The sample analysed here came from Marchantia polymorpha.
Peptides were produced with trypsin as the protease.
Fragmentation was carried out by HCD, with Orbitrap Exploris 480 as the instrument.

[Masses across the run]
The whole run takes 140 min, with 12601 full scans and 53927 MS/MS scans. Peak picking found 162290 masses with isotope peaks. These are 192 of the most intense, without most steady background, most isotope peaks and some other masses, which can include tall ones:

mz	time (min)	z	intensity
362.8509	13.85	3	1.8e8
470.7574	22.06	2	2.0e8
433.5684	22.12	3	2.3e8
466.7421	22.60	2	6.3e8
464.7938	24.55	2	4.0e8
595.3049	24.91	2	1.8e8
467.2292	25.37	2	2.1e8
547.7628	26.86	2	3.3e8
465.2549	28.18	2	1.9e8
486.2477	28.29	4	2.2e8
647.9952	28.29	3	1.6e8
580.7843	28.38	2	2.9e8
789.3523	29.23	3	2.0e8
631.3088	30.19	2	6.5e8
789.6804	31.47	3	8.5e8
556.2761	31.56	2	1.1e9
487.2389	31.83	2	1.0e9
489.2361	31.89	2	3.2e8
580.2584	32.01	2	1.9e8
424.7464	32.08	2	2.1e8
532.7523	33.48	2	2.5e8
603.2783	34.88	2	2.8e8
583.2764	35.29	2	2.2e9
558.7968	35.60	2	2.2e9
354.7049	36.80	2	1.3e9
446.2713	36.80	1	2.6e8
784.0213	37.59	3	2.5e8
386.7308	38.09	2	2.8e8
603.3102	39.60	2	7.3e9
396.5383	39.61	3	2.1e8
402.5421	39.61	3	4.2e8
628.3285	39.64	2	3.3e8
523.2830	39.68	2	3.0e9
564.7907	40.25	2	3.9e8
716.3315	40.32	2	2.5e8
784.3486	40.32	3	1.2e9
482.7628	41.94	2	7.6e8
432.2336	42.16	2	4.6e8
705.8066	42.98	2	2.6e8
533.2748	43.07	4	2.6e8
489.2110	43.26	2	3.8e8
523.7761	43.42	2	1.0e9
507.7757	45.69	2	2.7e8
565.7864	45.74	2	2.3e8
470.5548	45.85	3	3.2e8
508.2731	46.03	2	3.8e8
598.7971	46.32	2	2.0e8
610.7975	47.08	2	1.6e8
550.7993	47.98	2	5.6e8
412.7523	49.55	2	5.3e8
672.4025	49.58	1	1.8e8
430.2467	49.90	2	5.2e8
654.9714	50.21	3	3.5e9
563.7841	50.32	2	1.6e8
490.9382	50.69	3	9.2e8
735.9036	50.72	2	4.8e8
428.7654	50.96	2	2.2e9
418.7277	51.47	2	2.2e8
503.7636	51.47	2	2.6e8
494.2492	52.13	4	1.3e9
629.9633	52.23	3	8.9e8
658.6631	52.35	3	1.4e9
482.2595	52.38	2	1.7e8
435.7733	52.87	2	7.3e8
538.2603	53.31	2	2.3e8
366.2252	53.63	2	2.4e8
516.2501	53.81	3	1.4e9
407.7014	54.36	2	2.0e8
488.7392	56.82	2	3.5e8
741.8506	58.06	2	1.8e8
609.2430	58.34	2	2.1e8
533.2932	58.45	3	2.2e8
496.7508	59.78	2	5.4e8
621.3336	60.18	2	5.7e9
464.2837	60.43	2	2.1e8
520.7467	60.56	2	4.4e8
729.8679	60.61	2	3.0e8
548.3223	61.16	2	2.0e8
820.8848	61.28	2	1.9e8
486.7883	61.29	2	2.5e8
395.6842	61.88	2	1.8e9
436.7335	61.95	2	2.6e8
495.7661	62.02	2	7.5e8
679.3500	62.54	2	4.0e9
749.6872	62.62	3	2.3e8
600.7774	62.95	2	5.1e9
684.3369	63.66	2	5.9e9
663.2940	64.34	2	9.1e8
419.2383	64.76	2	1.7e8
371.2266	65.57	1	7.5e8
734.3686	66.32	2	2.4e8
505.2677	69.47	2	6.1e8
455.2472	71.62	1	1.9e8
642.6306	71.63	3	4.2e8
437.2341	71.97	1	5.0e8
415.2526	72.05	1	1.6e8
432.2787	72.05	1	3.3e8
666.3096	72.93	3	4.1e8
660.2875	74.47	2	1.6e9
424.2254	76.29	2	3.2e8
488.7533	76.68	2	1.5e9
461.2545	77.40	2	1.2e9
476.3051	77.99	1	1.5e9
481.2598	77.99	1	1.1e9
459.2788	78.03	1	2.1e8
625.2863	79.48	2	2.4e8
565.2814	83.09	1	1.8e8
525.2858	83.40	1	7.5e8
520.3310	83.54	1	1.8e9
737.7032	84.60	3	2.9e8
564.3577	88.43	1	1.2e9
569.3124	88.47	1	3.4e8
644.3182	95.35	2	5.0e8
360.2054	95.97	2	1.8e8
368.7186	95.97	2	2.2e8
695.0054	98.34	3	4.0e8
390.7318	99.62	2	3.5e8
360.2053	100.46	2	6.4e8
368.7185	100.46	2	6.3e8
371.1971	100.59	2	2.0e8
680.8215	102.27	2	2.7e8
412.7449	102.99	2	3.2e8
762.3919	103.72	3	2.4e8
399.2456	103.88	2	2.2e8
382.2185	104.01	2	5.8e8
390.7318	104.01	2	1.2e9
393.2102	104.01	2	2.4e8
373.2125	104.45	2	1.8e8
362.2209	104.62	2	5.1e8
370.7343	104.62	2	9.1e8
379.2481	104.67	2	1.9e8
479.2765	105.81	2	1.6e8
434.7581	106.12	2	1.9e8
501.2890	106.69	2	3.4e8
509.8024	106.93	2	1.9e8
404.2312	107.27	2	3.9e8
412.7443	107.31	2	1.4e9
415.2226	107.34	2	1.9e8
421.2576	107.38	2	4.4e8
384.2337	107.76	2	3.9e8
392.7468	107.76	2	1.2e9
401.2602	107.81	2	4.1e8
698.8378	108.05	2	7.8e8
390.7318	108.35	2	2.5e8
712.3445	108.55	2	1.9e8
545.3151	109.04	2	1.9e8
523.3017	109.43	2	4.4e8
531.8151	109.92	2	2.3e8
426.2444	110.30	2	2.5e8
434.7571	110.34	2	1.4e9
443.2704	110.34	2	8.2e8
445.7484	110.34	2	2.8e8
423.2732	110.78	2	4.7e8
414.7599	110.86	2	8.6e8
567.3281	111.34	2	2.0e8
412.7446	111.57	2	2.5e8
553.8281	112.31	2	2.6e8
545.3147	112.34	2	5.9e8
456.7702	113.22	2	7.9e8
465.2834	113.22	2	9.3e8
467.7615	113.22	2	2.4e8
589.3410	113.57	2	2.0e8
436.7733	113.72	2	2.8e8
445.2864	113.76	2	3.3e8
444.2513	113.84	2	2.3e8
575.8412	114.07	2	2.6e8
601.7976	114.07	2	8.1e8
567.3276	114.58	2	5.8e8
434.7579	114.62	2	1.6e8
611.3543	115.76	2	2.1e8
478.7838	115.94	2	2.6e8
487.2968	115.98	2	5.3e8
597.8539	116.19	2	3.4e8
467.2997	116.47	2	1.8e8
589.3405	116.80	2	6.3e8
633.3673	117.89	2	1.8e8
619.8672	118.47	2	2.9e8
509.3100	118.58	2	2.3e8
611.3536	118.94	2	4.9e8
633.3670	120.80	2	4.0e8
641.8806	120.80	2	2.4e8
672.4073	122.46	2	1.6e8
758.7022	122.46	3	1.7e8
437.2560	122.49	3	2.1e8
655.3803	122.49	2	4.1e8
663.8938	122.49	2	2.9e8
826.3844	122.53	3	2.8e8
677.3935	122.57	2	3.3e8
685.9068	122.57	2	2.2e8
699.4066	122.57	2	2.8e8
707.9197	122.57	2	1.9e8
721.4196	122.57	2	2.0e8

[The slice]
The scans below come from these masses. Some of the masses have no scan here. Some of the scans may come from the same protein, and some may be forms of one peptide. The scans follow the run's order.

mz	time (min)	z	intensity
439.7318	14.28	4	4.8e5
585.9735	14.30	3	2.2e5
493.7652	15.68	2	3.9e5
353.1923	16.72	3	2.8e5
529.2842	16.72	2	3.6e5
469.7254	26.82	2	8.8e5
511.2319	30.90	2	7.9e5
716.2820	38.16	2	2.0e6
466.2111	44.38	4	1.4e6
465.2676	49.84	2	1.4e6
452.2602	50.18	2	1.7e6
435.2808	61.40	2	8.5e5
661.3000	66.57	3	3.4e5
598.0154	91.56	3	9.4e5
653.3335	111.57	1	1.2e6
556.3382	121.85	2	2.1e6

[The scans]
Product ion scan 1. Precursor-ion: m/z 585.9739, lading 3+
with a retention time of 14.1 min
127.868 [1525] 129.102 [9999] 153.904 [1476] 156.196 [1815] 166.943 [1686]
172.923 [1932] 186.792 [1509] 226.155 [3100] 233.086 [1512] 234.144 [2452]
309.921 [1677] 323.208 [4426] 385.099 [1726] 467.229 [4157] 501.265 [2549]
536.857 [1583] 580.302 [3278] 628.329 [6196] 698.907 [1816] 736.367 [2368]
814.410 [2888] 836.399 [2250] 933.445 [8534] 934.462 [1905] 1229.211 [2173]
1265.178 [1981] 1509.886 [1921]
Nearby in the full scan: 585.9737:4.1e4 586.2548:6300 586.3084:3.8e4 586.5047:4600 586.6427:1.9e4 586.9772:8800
What each peak is: y1-H2O at 129.102; internal-PK at 226.155; y2 at 234.144; internal-PPK at 323.208; y8++ at 467.229; b5 at 501.265; p-NH3+++ at 580.302; y11++ at 628.329; y13++ at 736.367; y15++ at 814.410; y7 at 836.399; y8 at 933.445
Sequences that fit:
1) KGVSEPPKPSKEEESK - very likely, 90%

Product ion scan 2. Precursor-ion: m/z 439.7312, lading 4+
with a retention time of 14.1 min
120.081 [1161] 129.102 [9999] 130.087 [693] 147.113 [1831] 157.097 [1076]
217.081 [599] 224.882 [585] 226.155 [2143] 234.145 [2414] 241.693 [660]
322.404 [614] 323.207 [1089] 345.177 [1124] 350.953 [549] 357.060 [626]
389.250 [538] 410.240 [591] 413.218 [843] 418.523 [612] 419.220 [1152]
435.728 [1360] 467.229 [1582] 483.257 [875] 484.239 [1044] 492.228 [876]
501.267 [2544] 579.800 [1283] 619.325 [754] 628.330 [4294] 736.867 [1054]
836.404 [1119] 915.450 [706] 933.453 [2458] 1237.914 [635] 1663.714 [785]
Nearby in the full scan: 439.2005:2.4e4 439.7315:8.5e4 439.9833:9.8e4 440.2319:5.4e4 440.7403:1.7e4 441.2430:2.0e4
Same neutral mass as scan 1, at another charge and at about the same time. The peaks in common include that scan's b5, y2, y7, y8, y8++ and y11++.
What each peak is: y1-H2O at 129.102; y1-NH3 at 130.087; y1 at 147.113; internal-GV at 157.097; internal-SE at 217.081; internal-PK at 226.155; y2 at 234.145; internal-PPK at 323.207; y3-H2O at 345.177; internal-PKPS at 410.240; y11+++ at 419.220; y8++ at 467.229; b5-H2O at 483.257; b5-NH3 at 484.239; y4 at 492.228; b5 at 501.267; y10++ at 579.800; y11-H2O++ at 619.325; y11++ at 628.330; y7 at 836.404; y8-H2O at 915.450; y8 at 933.453
Sequences that fit:
1) KGVSEPPKPSKEEESK - very likely, 90%

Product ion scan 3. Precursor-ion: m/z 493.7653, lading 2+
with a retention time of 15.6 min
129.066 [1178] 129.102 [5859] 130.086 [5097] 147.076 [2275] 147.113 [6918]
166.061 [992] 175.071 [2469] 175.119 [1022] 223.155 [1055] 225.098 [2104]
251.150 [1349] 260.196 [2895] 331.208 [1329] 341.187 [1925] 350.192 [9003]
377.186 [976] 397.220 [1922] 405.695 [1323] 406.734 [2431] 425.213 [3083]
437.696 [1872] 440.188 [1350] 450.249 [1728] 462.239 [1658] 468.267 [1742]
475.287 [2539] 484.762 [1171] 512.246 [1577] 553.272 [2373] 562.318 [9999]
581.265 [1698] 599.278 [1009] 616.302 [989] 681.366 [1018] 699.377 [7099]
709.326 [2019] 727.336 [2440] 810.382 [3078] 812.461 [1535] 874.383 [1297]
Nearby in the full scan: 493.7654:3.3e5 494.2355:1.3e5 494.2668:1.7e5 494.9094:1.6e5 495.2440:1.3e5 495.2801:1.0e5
What each peak is: y1-H2O at 129.102; y1-NH3 at 130.086; a2 at 147.076; y1 at 147.113; b2 at 175.071; internal-LH-CO at 223.155; internal-HS at 225.098; internal-LH at 251.150; y2 at 260.196; y6-H2O++ at 341.187; y6++ at 350.192; a4 at 397.220; y7++ at 406.734; b4 at 425.213; internal-HSSQ at 440.188; y8++ at 450.249; y4 at 475.287; p-H2O++ at 484.762; b5 at 512.246; y5 at 562.318; b6-H2O at 581.265; b6 at 599.278; y6-H2O at 681.366; y6 at 699.377; b7-H2O at 709.326; b7 at 727.336; y7 at 812.461
Sequences that fit:
1) SSLHSSQLK - near certain, 99%

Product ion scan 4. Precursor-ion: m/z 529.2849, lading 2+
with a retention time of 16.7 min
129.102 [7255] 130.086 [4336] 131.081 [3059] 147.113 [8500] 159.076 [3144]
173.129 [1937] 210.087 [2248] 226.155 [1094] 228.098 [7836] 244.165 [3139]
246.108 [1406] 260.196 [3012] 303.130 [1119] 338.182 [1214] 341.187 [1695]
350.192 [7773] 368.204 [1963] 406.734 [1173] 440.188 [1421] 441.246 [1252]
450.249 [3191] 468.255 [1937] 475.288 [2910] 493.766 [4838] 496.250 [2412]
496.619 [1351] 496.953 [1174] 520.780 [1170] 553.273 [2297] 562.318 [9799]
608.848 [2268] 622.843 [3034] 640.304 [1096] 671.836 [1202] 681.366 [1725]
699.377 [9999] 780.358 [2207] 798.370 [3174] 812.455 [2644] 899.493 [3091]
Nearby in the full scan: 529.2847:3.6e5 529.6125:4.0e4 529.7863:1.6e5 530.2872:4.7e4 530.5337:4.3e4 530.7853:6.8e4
Relative to scan 3, this peptide measures about 71.04 Da heavier. Recurring here: scan 3's y2, y4, y5, y6, y6++, y7, y7++ and y8++. Moved by the same mass: that scan's b2 to 246.108 (b3 here), b4 to 496.250 (b5 here), b7 to 798.370 (b8 here).
What each peak is: y1-H2O at 129.102; y1-NH3 at 130.086; a2 at 131.081; y1 at 147.113; b2 at 159.076; b3-H2O at 228.098; b3 at 246.108; y2 at 260.196; internal-SSQ at 303.130; internal-SLH at 338.182; y6++ at 350.192; y7++ at 406.734; internal-HSSQ at 440.188; y8-H2O++ at 441.246; y8++ at 450.249; a5 at 468.255; y4 at 475.288; y9++ at 493.766; b5 at 496.250; y5 at 562.318; y6-H2O at 681.366; y6 at 699.377; b8-H2O at 780.358; b8 at 798.370; y7 at 812.455; y8 at 899.493
Sequences that fit:
1) ASSLHSSQLK - near certain, 99%

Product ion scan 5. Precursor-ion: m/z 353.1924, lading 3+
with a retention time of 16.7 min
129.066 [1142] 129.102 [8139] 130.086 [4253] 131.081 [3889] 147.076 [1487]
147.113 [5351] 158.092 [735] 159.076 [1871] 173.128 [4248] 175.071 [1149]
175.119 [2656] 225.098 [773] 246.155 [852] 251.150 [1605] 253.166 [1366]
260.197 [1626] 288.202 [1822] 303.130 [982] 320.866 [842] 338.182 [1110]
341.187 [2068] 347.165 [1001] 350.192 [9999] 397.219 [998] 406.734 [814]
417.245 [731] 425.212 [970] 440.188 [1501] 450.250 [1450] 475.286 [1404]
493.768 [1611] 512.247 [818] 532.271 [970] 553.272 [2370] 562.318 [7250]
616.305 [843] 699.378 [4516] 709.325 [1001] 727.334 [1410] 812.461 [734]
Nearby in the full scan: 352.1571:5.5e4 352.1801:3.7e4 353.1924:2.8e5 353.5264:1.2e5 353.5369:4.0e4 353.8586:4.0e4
Same neutral mass as scan 4, at another charge and at about the same time. The peaks in common include that scan's y4, y5, y6, y6++, y7, y7++, y8++ and y9++.
What each peak is: y1-H2O at 129.102; y1-NH3 at 130.086; a2 at 131.081; internal-SS-CO at 147.076; y1 at 147.113; b2 at 159.076; internal-SS at 175.071; internal-HS at 225.098; internal-LH at 251.150; y2 at 260.197; internal-SSQ at 303.130; internal-SLH at 338.182; y6++ at 350.192; y7++ at 406.734; internal-SSLH at 425.212; internal-HSSQ at 440.188; y8++ at 450.250; y4 at 475.286; y9++ at 493.768; y5 at 562.318; y6 at 699.378; y7 at 812.461
Sequences that fit:
1) ASSLHSSQLK - near certain, 99%

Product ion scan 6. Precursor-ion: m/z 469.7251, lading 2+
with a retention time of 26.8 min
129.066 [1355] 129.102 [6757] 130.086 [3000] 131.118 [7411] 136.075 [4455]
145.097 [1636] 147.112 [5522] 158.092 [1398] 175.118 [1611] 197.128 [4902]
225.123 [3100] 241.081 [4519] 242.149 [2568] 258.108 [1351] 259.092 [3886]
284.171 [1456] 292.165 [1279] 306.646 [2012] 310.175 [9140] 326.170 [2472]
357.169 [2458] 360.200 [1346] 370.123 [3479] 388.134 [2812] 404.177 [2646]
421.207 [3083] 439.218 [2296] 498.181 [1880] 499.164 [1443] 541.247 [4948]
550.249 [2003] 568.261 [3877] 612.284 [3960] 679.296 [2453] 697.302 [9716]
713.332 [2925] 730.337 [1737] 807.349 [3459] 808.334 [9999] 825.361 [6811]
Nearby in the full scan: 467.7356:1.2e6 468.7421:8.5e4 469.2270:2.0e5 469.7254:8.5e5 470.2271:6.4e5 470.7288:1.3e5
What each peak is: y1-H2O at 129.102; y1-NH3 at 130.086; imm(Y) at 136.075; y1 at 147.112; b2-NH3 at 225.123; internal-EE-H2O at 241.081; b2 at 242.149; internal-QE at 258.108; internal-EE at 259.092; y2-H2O at 292.165; y2 at 310.175; internal-EEE-H2O at 370.123; internal-EEE at 388.134; y6-H2O++ at 404.177; y3-H2O at 421.207; y3 at 439.218; y4-H2O at 550.249; y4 at 568.261; y5-H2O at 679.296; y5 at 697.302; y6-H2O at 807.349; y6-NH3 at 808.334; y6 at 825.361
Sequences that fit:
1) IQEEEYK - near certain, 99%

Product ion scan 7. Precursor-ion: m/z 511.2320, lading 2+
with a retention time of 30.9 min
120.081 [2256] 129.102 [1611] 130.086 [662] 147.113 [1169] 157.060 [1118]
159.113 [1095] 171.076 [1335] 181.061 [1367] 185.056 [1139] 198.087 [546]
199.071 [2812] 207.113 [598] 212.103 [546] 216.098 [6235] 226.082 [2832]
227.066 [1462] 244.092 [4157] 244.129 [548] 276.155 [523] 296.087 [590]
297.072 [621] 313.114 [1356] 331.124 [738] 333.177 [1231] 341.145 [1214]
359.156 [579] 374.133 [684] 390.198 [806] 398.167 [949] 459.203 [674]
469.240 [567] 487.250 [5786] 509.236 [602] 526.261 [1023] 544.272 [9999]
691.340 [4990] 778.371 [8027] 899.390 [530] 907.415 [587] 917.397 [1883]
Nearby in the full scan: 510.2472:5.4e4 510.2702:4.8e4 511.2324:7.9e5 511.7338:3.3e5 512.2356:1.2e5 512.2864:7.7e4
What each peak is: imm(F) at 120.081; y1-H2O at 129.102; y1-NH3 at 130.086; y1 at 147.113; internal-GPG at 212.103; a2 at 216.098; b2-H2O at 226.082; b2-NH3 at 227.066; b2 at 244.092; y5++ at 244.129; y2 at 276.155; b3-H2O at 313.114; b3 at 331.124; y3 at 333.177; internal-PGGE at 341.145; y4 at 390.198; y5-H2O at 469.240; y5 at 487.250; y6-H2O at 526.261; y6 at 544.272; y7 at 691.340; y8 at 778.371; y9 at 907.415
Sequences that fit:
1) NESFGPGGEK - near certain, 99%

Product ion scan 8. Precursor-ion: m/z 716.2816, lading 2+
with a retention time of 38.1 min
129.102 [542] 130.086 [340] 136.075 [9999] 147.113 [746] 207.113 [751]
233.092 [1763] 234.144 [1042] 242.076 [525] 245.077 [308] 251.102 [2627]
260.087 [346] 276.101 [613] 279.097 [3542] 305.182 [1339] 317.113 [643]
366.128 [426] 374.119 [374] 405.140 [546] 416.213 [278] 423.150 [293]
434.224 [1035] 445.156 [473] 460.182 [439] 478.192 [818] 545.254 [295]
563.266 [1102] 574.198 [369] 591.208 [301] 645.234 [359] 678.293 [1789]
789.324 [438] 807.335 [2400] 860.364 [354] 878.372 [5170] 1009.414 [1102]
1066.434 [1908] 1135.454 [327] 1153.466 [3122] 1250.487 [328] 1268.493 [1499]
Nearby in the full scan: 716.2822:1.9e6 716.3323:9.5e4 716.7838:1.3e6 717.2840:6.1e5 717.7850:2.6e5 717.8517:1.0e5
What each peak is: y1-H2O at 129.102; y1-NH3 at 130.086; imm(Y) at 136.075; y1 at 147.113; y2 at 234.144; internal-DSG-H2O at 242.076; internal-ED at 245.077; a2 at 251.102; internal-DSG at 260.087; internal-SGM at 276.101; b2 at 279.097; y3 at 305.182; b3 at 366.128; internal-EDE at 374.119; b4-H2O at 405.140; y4-H2O at 416.213; b4 at 423.150; y4 at 434.224; internal-AEDE at 445.156; y5-H2O at 545.254; y5 at 563.266; y6 at 678.293; y7-H2O at 789.324; y7 at 807.335; y8-H2O at 860.364; y8 at 878.372; y9 at 1009.414; y10 at 1066.434; y11-H2O at 1135.454; y11 at 1153.466; y12-H2O at 1250.487; y12 at 1268.493
Sequences that fit:
1) YDSGMAEDEEASK - near certain, 99%

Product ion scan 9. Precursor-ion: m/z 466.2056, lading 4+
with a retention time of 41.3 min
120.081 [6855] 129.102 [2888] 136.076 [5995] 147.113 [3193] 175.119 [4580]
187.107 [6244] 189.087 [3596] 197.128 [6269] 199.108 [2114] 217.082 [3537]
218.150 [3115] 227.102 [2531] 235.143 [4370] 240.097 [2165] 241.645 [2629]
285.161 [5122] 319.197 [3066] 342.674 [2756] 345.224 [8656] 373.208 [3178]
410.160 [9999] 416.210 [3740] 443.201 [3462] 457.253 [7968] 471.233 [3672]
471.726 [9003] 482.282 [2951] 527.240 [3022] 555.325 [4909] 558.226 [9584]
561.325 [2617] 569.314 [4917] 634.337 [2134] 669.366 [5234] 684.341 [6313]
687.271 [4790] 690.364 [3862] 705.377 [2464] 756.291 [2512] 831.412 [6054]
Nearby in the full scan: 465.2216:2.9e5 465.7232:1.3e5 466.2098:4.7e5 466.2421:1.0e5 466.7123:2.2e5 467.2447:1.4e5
What each peak is: imm(F) at 120.081; y1 at 175.119; internal-ES-CO at 189.087; internal-ES at 217.082; y4++ at 241.645; y5++ at 285.161; y6++ at 342.674; y3 at 345.224; y7++ at 416.210; b4 at 443.201; y8-H2O++ at 471.233; y8-NH3++ at 471.726; y4 at 482.282; b5 at 558.226; y5 at 569.314; y6 at 684.341; b6 at 687.271; b7-H2O at 756.291; y7 at 831.412
Sequences that fit:
1) DGRNDESEQFDSHGLR - near certain, 99%

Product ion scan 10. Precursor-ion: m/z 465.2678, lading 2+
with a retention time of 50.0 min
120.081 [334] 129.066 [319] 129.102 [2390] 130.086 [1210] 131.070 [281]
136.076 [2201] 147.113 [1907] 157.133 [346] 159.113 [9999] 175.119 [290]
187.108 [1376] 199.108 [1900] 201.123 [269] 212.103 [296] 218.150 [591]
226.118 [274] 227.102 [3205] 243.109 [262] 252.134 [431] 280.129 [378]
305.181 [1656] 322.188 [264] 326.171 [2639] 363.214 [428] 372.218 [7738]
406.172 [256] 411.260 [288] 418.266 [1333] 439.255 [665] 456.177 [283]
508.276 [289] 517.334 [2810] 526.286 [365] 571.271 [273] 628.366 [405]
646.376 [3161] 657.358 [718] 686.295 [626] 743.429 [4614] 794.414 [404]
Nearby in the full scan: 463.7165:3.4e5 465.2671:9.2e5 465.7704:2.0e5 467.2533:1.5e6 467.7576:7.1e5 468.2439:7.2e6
What each peak is: y1-H2O at 129.102; y1-NH3 at 130.086; y1 at 147.113; a2 at 159.113; b2 at 187.108; internal-PE-CO at 199.108; y2-NH3 at 201.123; y2 at 218.150; internal-PE at 227.102; y3 at 305.181; internal-VPE at 326.171; y7-H2O++ at 363.214; y7++ at 372.218; y4 at 418.266; internal-PEVL at 439.255; y5 at 517.334; internal-PEVLS at 526.286; y6-H2O at 628.366; y6 at 646.376; y7 at 743.429
Sequences that fit:
1) SVPEVLSAK - near certain, 99%

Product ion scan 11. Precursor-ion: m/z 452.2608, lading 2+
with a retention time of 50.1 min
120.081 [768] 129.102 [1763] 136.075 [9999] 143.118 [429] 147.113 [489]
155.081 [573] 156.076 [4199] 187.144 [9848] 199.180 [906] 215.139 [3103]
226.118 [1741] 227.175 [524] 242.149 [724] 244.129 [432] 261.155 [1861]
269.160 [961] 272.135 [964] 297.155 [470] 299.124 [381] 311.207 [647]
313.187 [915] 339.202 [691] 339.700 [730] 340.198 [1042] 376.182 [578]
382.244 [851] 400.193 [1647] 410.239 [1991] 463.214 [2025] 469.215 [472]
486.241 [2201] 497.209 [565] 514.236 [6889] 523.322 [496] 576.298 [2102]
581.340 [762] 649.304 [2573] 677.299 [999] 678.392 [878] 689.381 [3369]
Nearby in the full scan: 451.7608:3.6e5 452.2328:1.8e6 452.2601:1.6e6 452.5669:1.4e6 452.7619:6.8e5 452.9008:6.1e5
What each peak is: y1-H2O at 129.102; y1 at 147.113; a2 at 187.144; b2 at 215.139; y2-NH3 at 244.129; y2 at 261.155; y3 at 376.182; y4 at 463.214; y5 at 576.298; y6 at 689.381
Sequences that fit:
1) TLLLSDNK - near certain, 98%

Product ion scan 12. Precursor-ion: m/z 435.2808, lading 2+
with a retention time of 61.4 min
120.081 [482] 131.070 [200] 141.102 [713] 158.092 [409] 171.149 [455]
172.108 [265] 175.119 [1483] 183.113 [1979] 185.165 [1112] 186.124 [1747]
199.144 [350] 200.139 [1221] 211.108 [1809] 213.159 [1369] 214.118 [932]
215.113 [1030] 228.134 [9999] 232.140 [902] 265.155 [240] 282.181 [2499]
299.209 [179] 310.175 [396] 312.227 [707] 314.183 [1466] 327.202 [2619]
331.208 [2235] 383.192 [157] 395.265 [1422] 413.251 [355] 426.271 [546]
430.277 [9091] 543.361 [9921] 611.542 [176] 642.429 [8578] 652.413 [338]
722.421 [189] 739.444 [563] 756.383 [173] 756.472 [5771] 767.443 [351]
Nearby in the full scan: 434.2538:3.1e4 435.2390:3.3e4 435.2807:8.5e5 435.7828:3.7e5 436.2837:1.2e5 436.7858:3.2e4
What each peak is: y1-NH3 at 158.092; internal-VV-CO at 171.149; y1 at 175.119; internal-VI-CO at 185.165; internal-NV-CO at 186.124; internal-VV at 199.144; a2 at 200.139; b2-NH3 at 211.108; internal-VI at 213.159; internal-NV at 214.118; y2-NH3 at 215.113; b2 at 228.134; y2 at 232.140; a3 at 299.209; b3-NH3 at 310.175; internal-VIV at 312.227; y3-NH3 at 314.183; b3 at 327.202; y3 at 331.208; y4-NH3 at 413.251; internal-NVIV at 426.271; y4 at 430.277; y5 at 543.361; y6 at 642.429; y7-NH3 at 739.444; y7 at 756.472
Sequences that fit:
1) INVIVVGR - near certain, 99%

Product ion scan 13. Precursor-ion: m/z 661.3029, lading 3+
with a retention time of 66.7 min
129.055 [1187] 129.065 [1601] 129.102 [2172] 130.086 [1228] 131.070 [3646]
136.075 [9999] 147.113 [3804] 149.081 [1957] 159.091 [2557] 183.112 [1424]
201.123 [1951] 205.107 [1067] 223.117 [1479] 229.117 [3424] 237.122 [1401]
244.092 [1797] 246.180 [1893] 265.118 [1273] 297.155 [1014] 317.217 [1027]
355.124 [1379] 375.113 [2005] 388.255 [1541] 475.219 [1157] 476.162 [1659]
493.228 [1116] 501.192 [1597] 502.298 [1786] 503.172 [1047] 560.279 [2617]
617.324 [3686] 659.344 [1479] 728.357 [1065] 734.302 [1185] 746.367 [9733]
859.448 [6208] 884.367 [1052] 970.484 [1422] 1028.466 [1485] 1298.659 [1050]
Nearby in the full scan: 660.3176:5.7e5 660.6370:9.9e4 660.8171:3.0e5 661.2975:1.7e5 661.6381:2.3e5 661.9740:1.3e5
What each peak is: y1-H2O at 129.102; y1-NH3 at 130.086; imm(Y) at 136.075; y1 at 147.113; a2 at 201.123; b2 at 229.117; internal-YT-CO at 237.122; internal-DQ at 244.092; y2 at 246.180; internal-YT at 265.118; y3 at 317.217; internal-N[Deamidated]GSD at 375.113; y4 at 388.255; b4-H2O at 475.219; b4 at 493.228; y5 at 502.298; y6 at 617.324; y7-H2O at 728.357; b7-H2O at 734.302; y7 at 746.367; y8 at 859.448; y9-NH3 at 970.484
Sequences that fit:
1) LDYTN[Deamidated]GSDQQLEDNAAVK - very likely, 85%

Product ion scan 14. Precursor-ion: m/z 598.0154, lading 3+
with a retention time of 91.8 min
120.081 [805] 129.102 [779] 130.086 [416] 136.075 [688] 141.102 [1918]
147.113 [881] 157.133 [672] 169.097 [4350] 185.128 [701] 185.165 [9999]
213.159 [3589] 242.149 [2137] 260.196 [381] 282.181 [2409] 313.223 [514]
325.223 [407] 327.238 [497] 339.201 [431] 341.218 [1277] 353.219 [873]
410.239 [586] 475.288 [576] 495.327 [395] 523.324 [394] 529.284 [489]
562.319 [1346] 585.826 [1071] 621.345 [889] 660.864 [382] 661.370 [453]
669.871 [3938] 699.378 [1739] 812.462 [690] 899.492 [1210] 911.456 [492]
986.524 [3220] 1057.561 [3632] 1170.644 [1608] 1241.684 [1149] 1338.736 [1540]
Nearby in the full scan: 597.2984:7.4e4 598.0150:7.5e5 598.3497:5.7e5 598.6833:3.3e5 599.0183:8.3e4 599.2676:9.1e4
Relative to scan 5, the neutral mass is about 734.47 Da heavier. Shared peaks include scan 5's y1, y2, y4, y5, y6 and y7.
What each peak is: y1-H2O at 129.102; y1-NH3 at 130.086; internal-PA-CO at 141.102; y1 at 147.113; internal-IA-CO at 157.133; internal-PA at 169.097; internal-IA at 185.128; a2 at 185.165; b2 at 213.159; internal-QL at 242.149; y2 at 260.196; internal-LPA at 282.181; a4 at 313.223; internal-AGLP at 339.201; b4 at 341.218; internal-PALA at 353.219; y4 at 475.288; y10++ at 529.284; y5 at 562.319; y11++ at 585.826; y12++ at 621.345; y13-H2O++ at 660.864; y13-H2O++ isotope at 661.370; y13++ at 669.871; y6 at 699.378; y7 at 812.462; y8 at 899.492; y9 at 986.524; y10 at 1057.561; y11 at 1170.644; y12 at 1241.684; y13 at 1338.736
Sequences that fit:
1) VIAGLPALASSLHSSQLK - near certain, 99%

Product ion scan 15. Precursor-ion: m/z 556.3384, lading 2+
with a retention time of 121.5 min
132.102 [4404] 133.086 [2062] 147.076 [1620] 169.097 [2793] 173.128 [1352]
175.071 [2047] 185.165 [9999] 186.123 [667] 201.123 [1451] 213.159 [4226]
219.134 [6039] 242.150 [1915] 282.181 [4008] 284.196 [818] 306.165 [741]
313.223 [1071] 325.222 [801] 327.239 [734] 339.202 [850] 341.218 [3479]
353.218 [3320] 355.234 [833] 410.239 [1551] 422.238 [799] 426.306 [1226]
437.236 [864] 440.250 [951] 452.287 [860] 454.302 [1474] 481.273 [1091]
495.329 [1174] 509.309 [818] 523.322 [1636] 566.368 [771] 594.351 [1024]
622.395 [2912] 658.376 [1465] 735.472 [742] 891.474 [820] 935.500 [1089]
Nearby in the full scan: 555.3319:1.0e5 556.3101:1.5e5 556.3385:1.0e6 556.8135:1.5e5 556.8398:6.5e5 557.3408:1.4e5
Against scan 14, the neutral mass is about 680.36 Da lighter. The peaks in common include scan 14's b2 and b4. Shifted by that mass: that scan's y7 to 132.102 (y1 here), y8 to 219.134 (y2 here), y9 to 306.165 (y3 here), y13 to 658.376 (y7 here).
What each peak is: y1 at 132.102; internal-SS-CO at 147.076; internal-PA at 169.097; internal-SS at 175.071; a2 at 185.165; y2-H2O at 201.123; b2 at 213.159; y2 at 219.134; internal-IAG at 242.150; internal-LPA at 282.181; b3 at 284.196; y3 at 306.165; a4 at 313.223; internal-AGLP at 339.202; b4 at 341.218; internal-PALA at 353.218; internal-IAGL at 355.234; a5 at 426.306; internal-PALAS at 440.250; b5 at 454.302; b7 at 622.395; y7 at 658.376; b8 at 735.472
Sequences that fit:
1) VIAGLPALASSL - near certain, 99%

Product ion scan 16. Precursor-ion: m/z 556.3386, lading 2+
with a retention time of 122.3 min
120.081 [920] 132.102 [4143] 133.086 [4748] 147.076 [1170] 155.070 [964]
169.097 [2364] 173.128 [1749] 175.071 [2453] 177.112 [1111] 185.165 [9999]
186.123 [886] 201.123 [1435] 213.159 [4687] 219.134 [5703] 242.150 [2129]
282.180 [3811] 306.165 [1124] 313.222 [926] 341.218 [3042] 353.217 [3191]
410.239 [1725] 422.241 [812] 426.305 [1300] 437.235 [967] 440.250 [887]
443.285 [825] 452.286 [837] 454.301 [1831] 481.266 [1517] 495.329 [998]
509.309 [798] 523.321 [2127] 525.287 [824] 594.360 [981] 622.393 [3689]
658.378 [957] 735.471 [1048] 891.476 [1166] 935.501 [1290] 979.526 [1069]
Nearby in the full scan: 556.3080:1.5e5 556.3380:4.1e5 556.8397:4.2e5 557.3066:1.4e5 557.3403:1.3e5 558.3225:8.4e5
Same precursor as scan 15. Recurring here: scan 15's b4, b5, b7, b8, y1, y2, y3 and y7.
What each peak is: y1 at 132.102; internal-SS-CO at 147.076; internal-PA at 169.097; internal-SS at 175.071; a2 at 185.165; y2-H2O at 201.123; b2 at 213.159; y2 at 219.134; internal-IAG at 242.150; internal-LPA at 282.180; y3 at 306.165; a4 at 313.222; b4 at 341.218; internal-PALA at 353.217; a5 at 426.305; internal-PALAS at 440.250; b5 at 454.301; b7 at 622.393; y7 at 658.378; b8 at 735.471
Sequences that fit:
1) VIAGLPALASSL - near certain, 99%

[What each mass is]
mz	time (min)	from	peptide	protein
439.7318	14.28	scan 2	KGVSEPPKPSKEEESK	SRP54-type proteins GTP-binding domain-containing protein (A0A176WI44)
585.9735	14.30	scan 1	KGVSEPPKPSKEEESK	SRP54-type proteins GTP-binding domain-containing protein (A0A176WI44)
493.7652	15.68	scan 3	SSLHSSQLK	CP-type G domain-containing protein (A0A176VR49)
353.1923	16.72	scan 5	ASSLHSSQLK	CP-type G domain-containing protein (A0A176VR49)
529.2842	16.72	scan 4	ASSLHSSQLK	CP-type G domain-containing protein (A0A176VR49)
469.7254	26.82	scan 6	IQEEEYK	Uncharacterized protein (A0A176WI98)
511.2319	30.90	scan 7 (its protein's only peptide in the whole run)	NESFGPGGEK	30S ribosomal protein S21, chloroplastic (A0A176W3B7) (rests on one peptide)
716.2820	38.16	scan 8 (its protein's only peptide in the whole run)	YDSGMAEDEEASK	Fungal lipase-like domain-containing protein (A0A176W0S3) (rests on one peptide)
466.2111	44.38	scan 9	DGRNDESEQFDSHGLR	Uncharacterized protein (A0A176WI98)
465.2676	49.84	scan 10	SVPEVLSAK	Prephenate/arogenate dehydrogenase domain-containing protein (A0A176W000)
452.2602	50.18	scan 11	TLLLSDNK	Prephenate/arogenate dehydrogenase domain-containing protein (A0A176W000)
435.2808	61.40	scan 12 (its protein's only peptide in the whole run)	INVIVVGR	Uncharacterized protein (A0A176VC39) (rests on one peptide)
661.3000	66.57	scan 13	LDYTN[Deamidated]GSDQQLEDNAAVK	SRP54-type proteins GTP-binding domain-containing protein (A0A176WI44)
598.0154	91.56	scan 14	VIAGLPALASSLHSSQLK	CP-type G domain-containing protein (A0A176VR49)
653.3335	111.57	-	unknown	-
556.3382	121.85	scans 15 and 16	VIAGLPALASSL	CP-type G domain-containing protein (A0A176VR49)

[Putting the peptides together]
- Scans 1, 2 and 13: 2 peptides of SRP54-type proteins GTP-binding domain-containing protein (AXG93_2374s1200, A0A176WI44). These scans cover residues 250-265 and 283-300 of its 641 residues.
- Scans 3, 4, 5, 14, 15 and 16: 4 peptides of CP-type G domain-containing protein (AXG93_4697s1010, A0A176VR49). These scans cover residues 464-481 of its 520 residues.
- Scans 6 and 9: 2 peptides of Uncharacterized protein (AXG93_673s1050, A0A176WI98). These scans cover residues 134-149 and 280-286 of its 837 residues.
- Scans 10 and 11: 2 peptides of Prephenate/arogenate dehydrogenase domain-containing protein (AXG93_4324s1360, A0A176W000). These scans cover residues 372-379 and 401-409 of its 420 residues.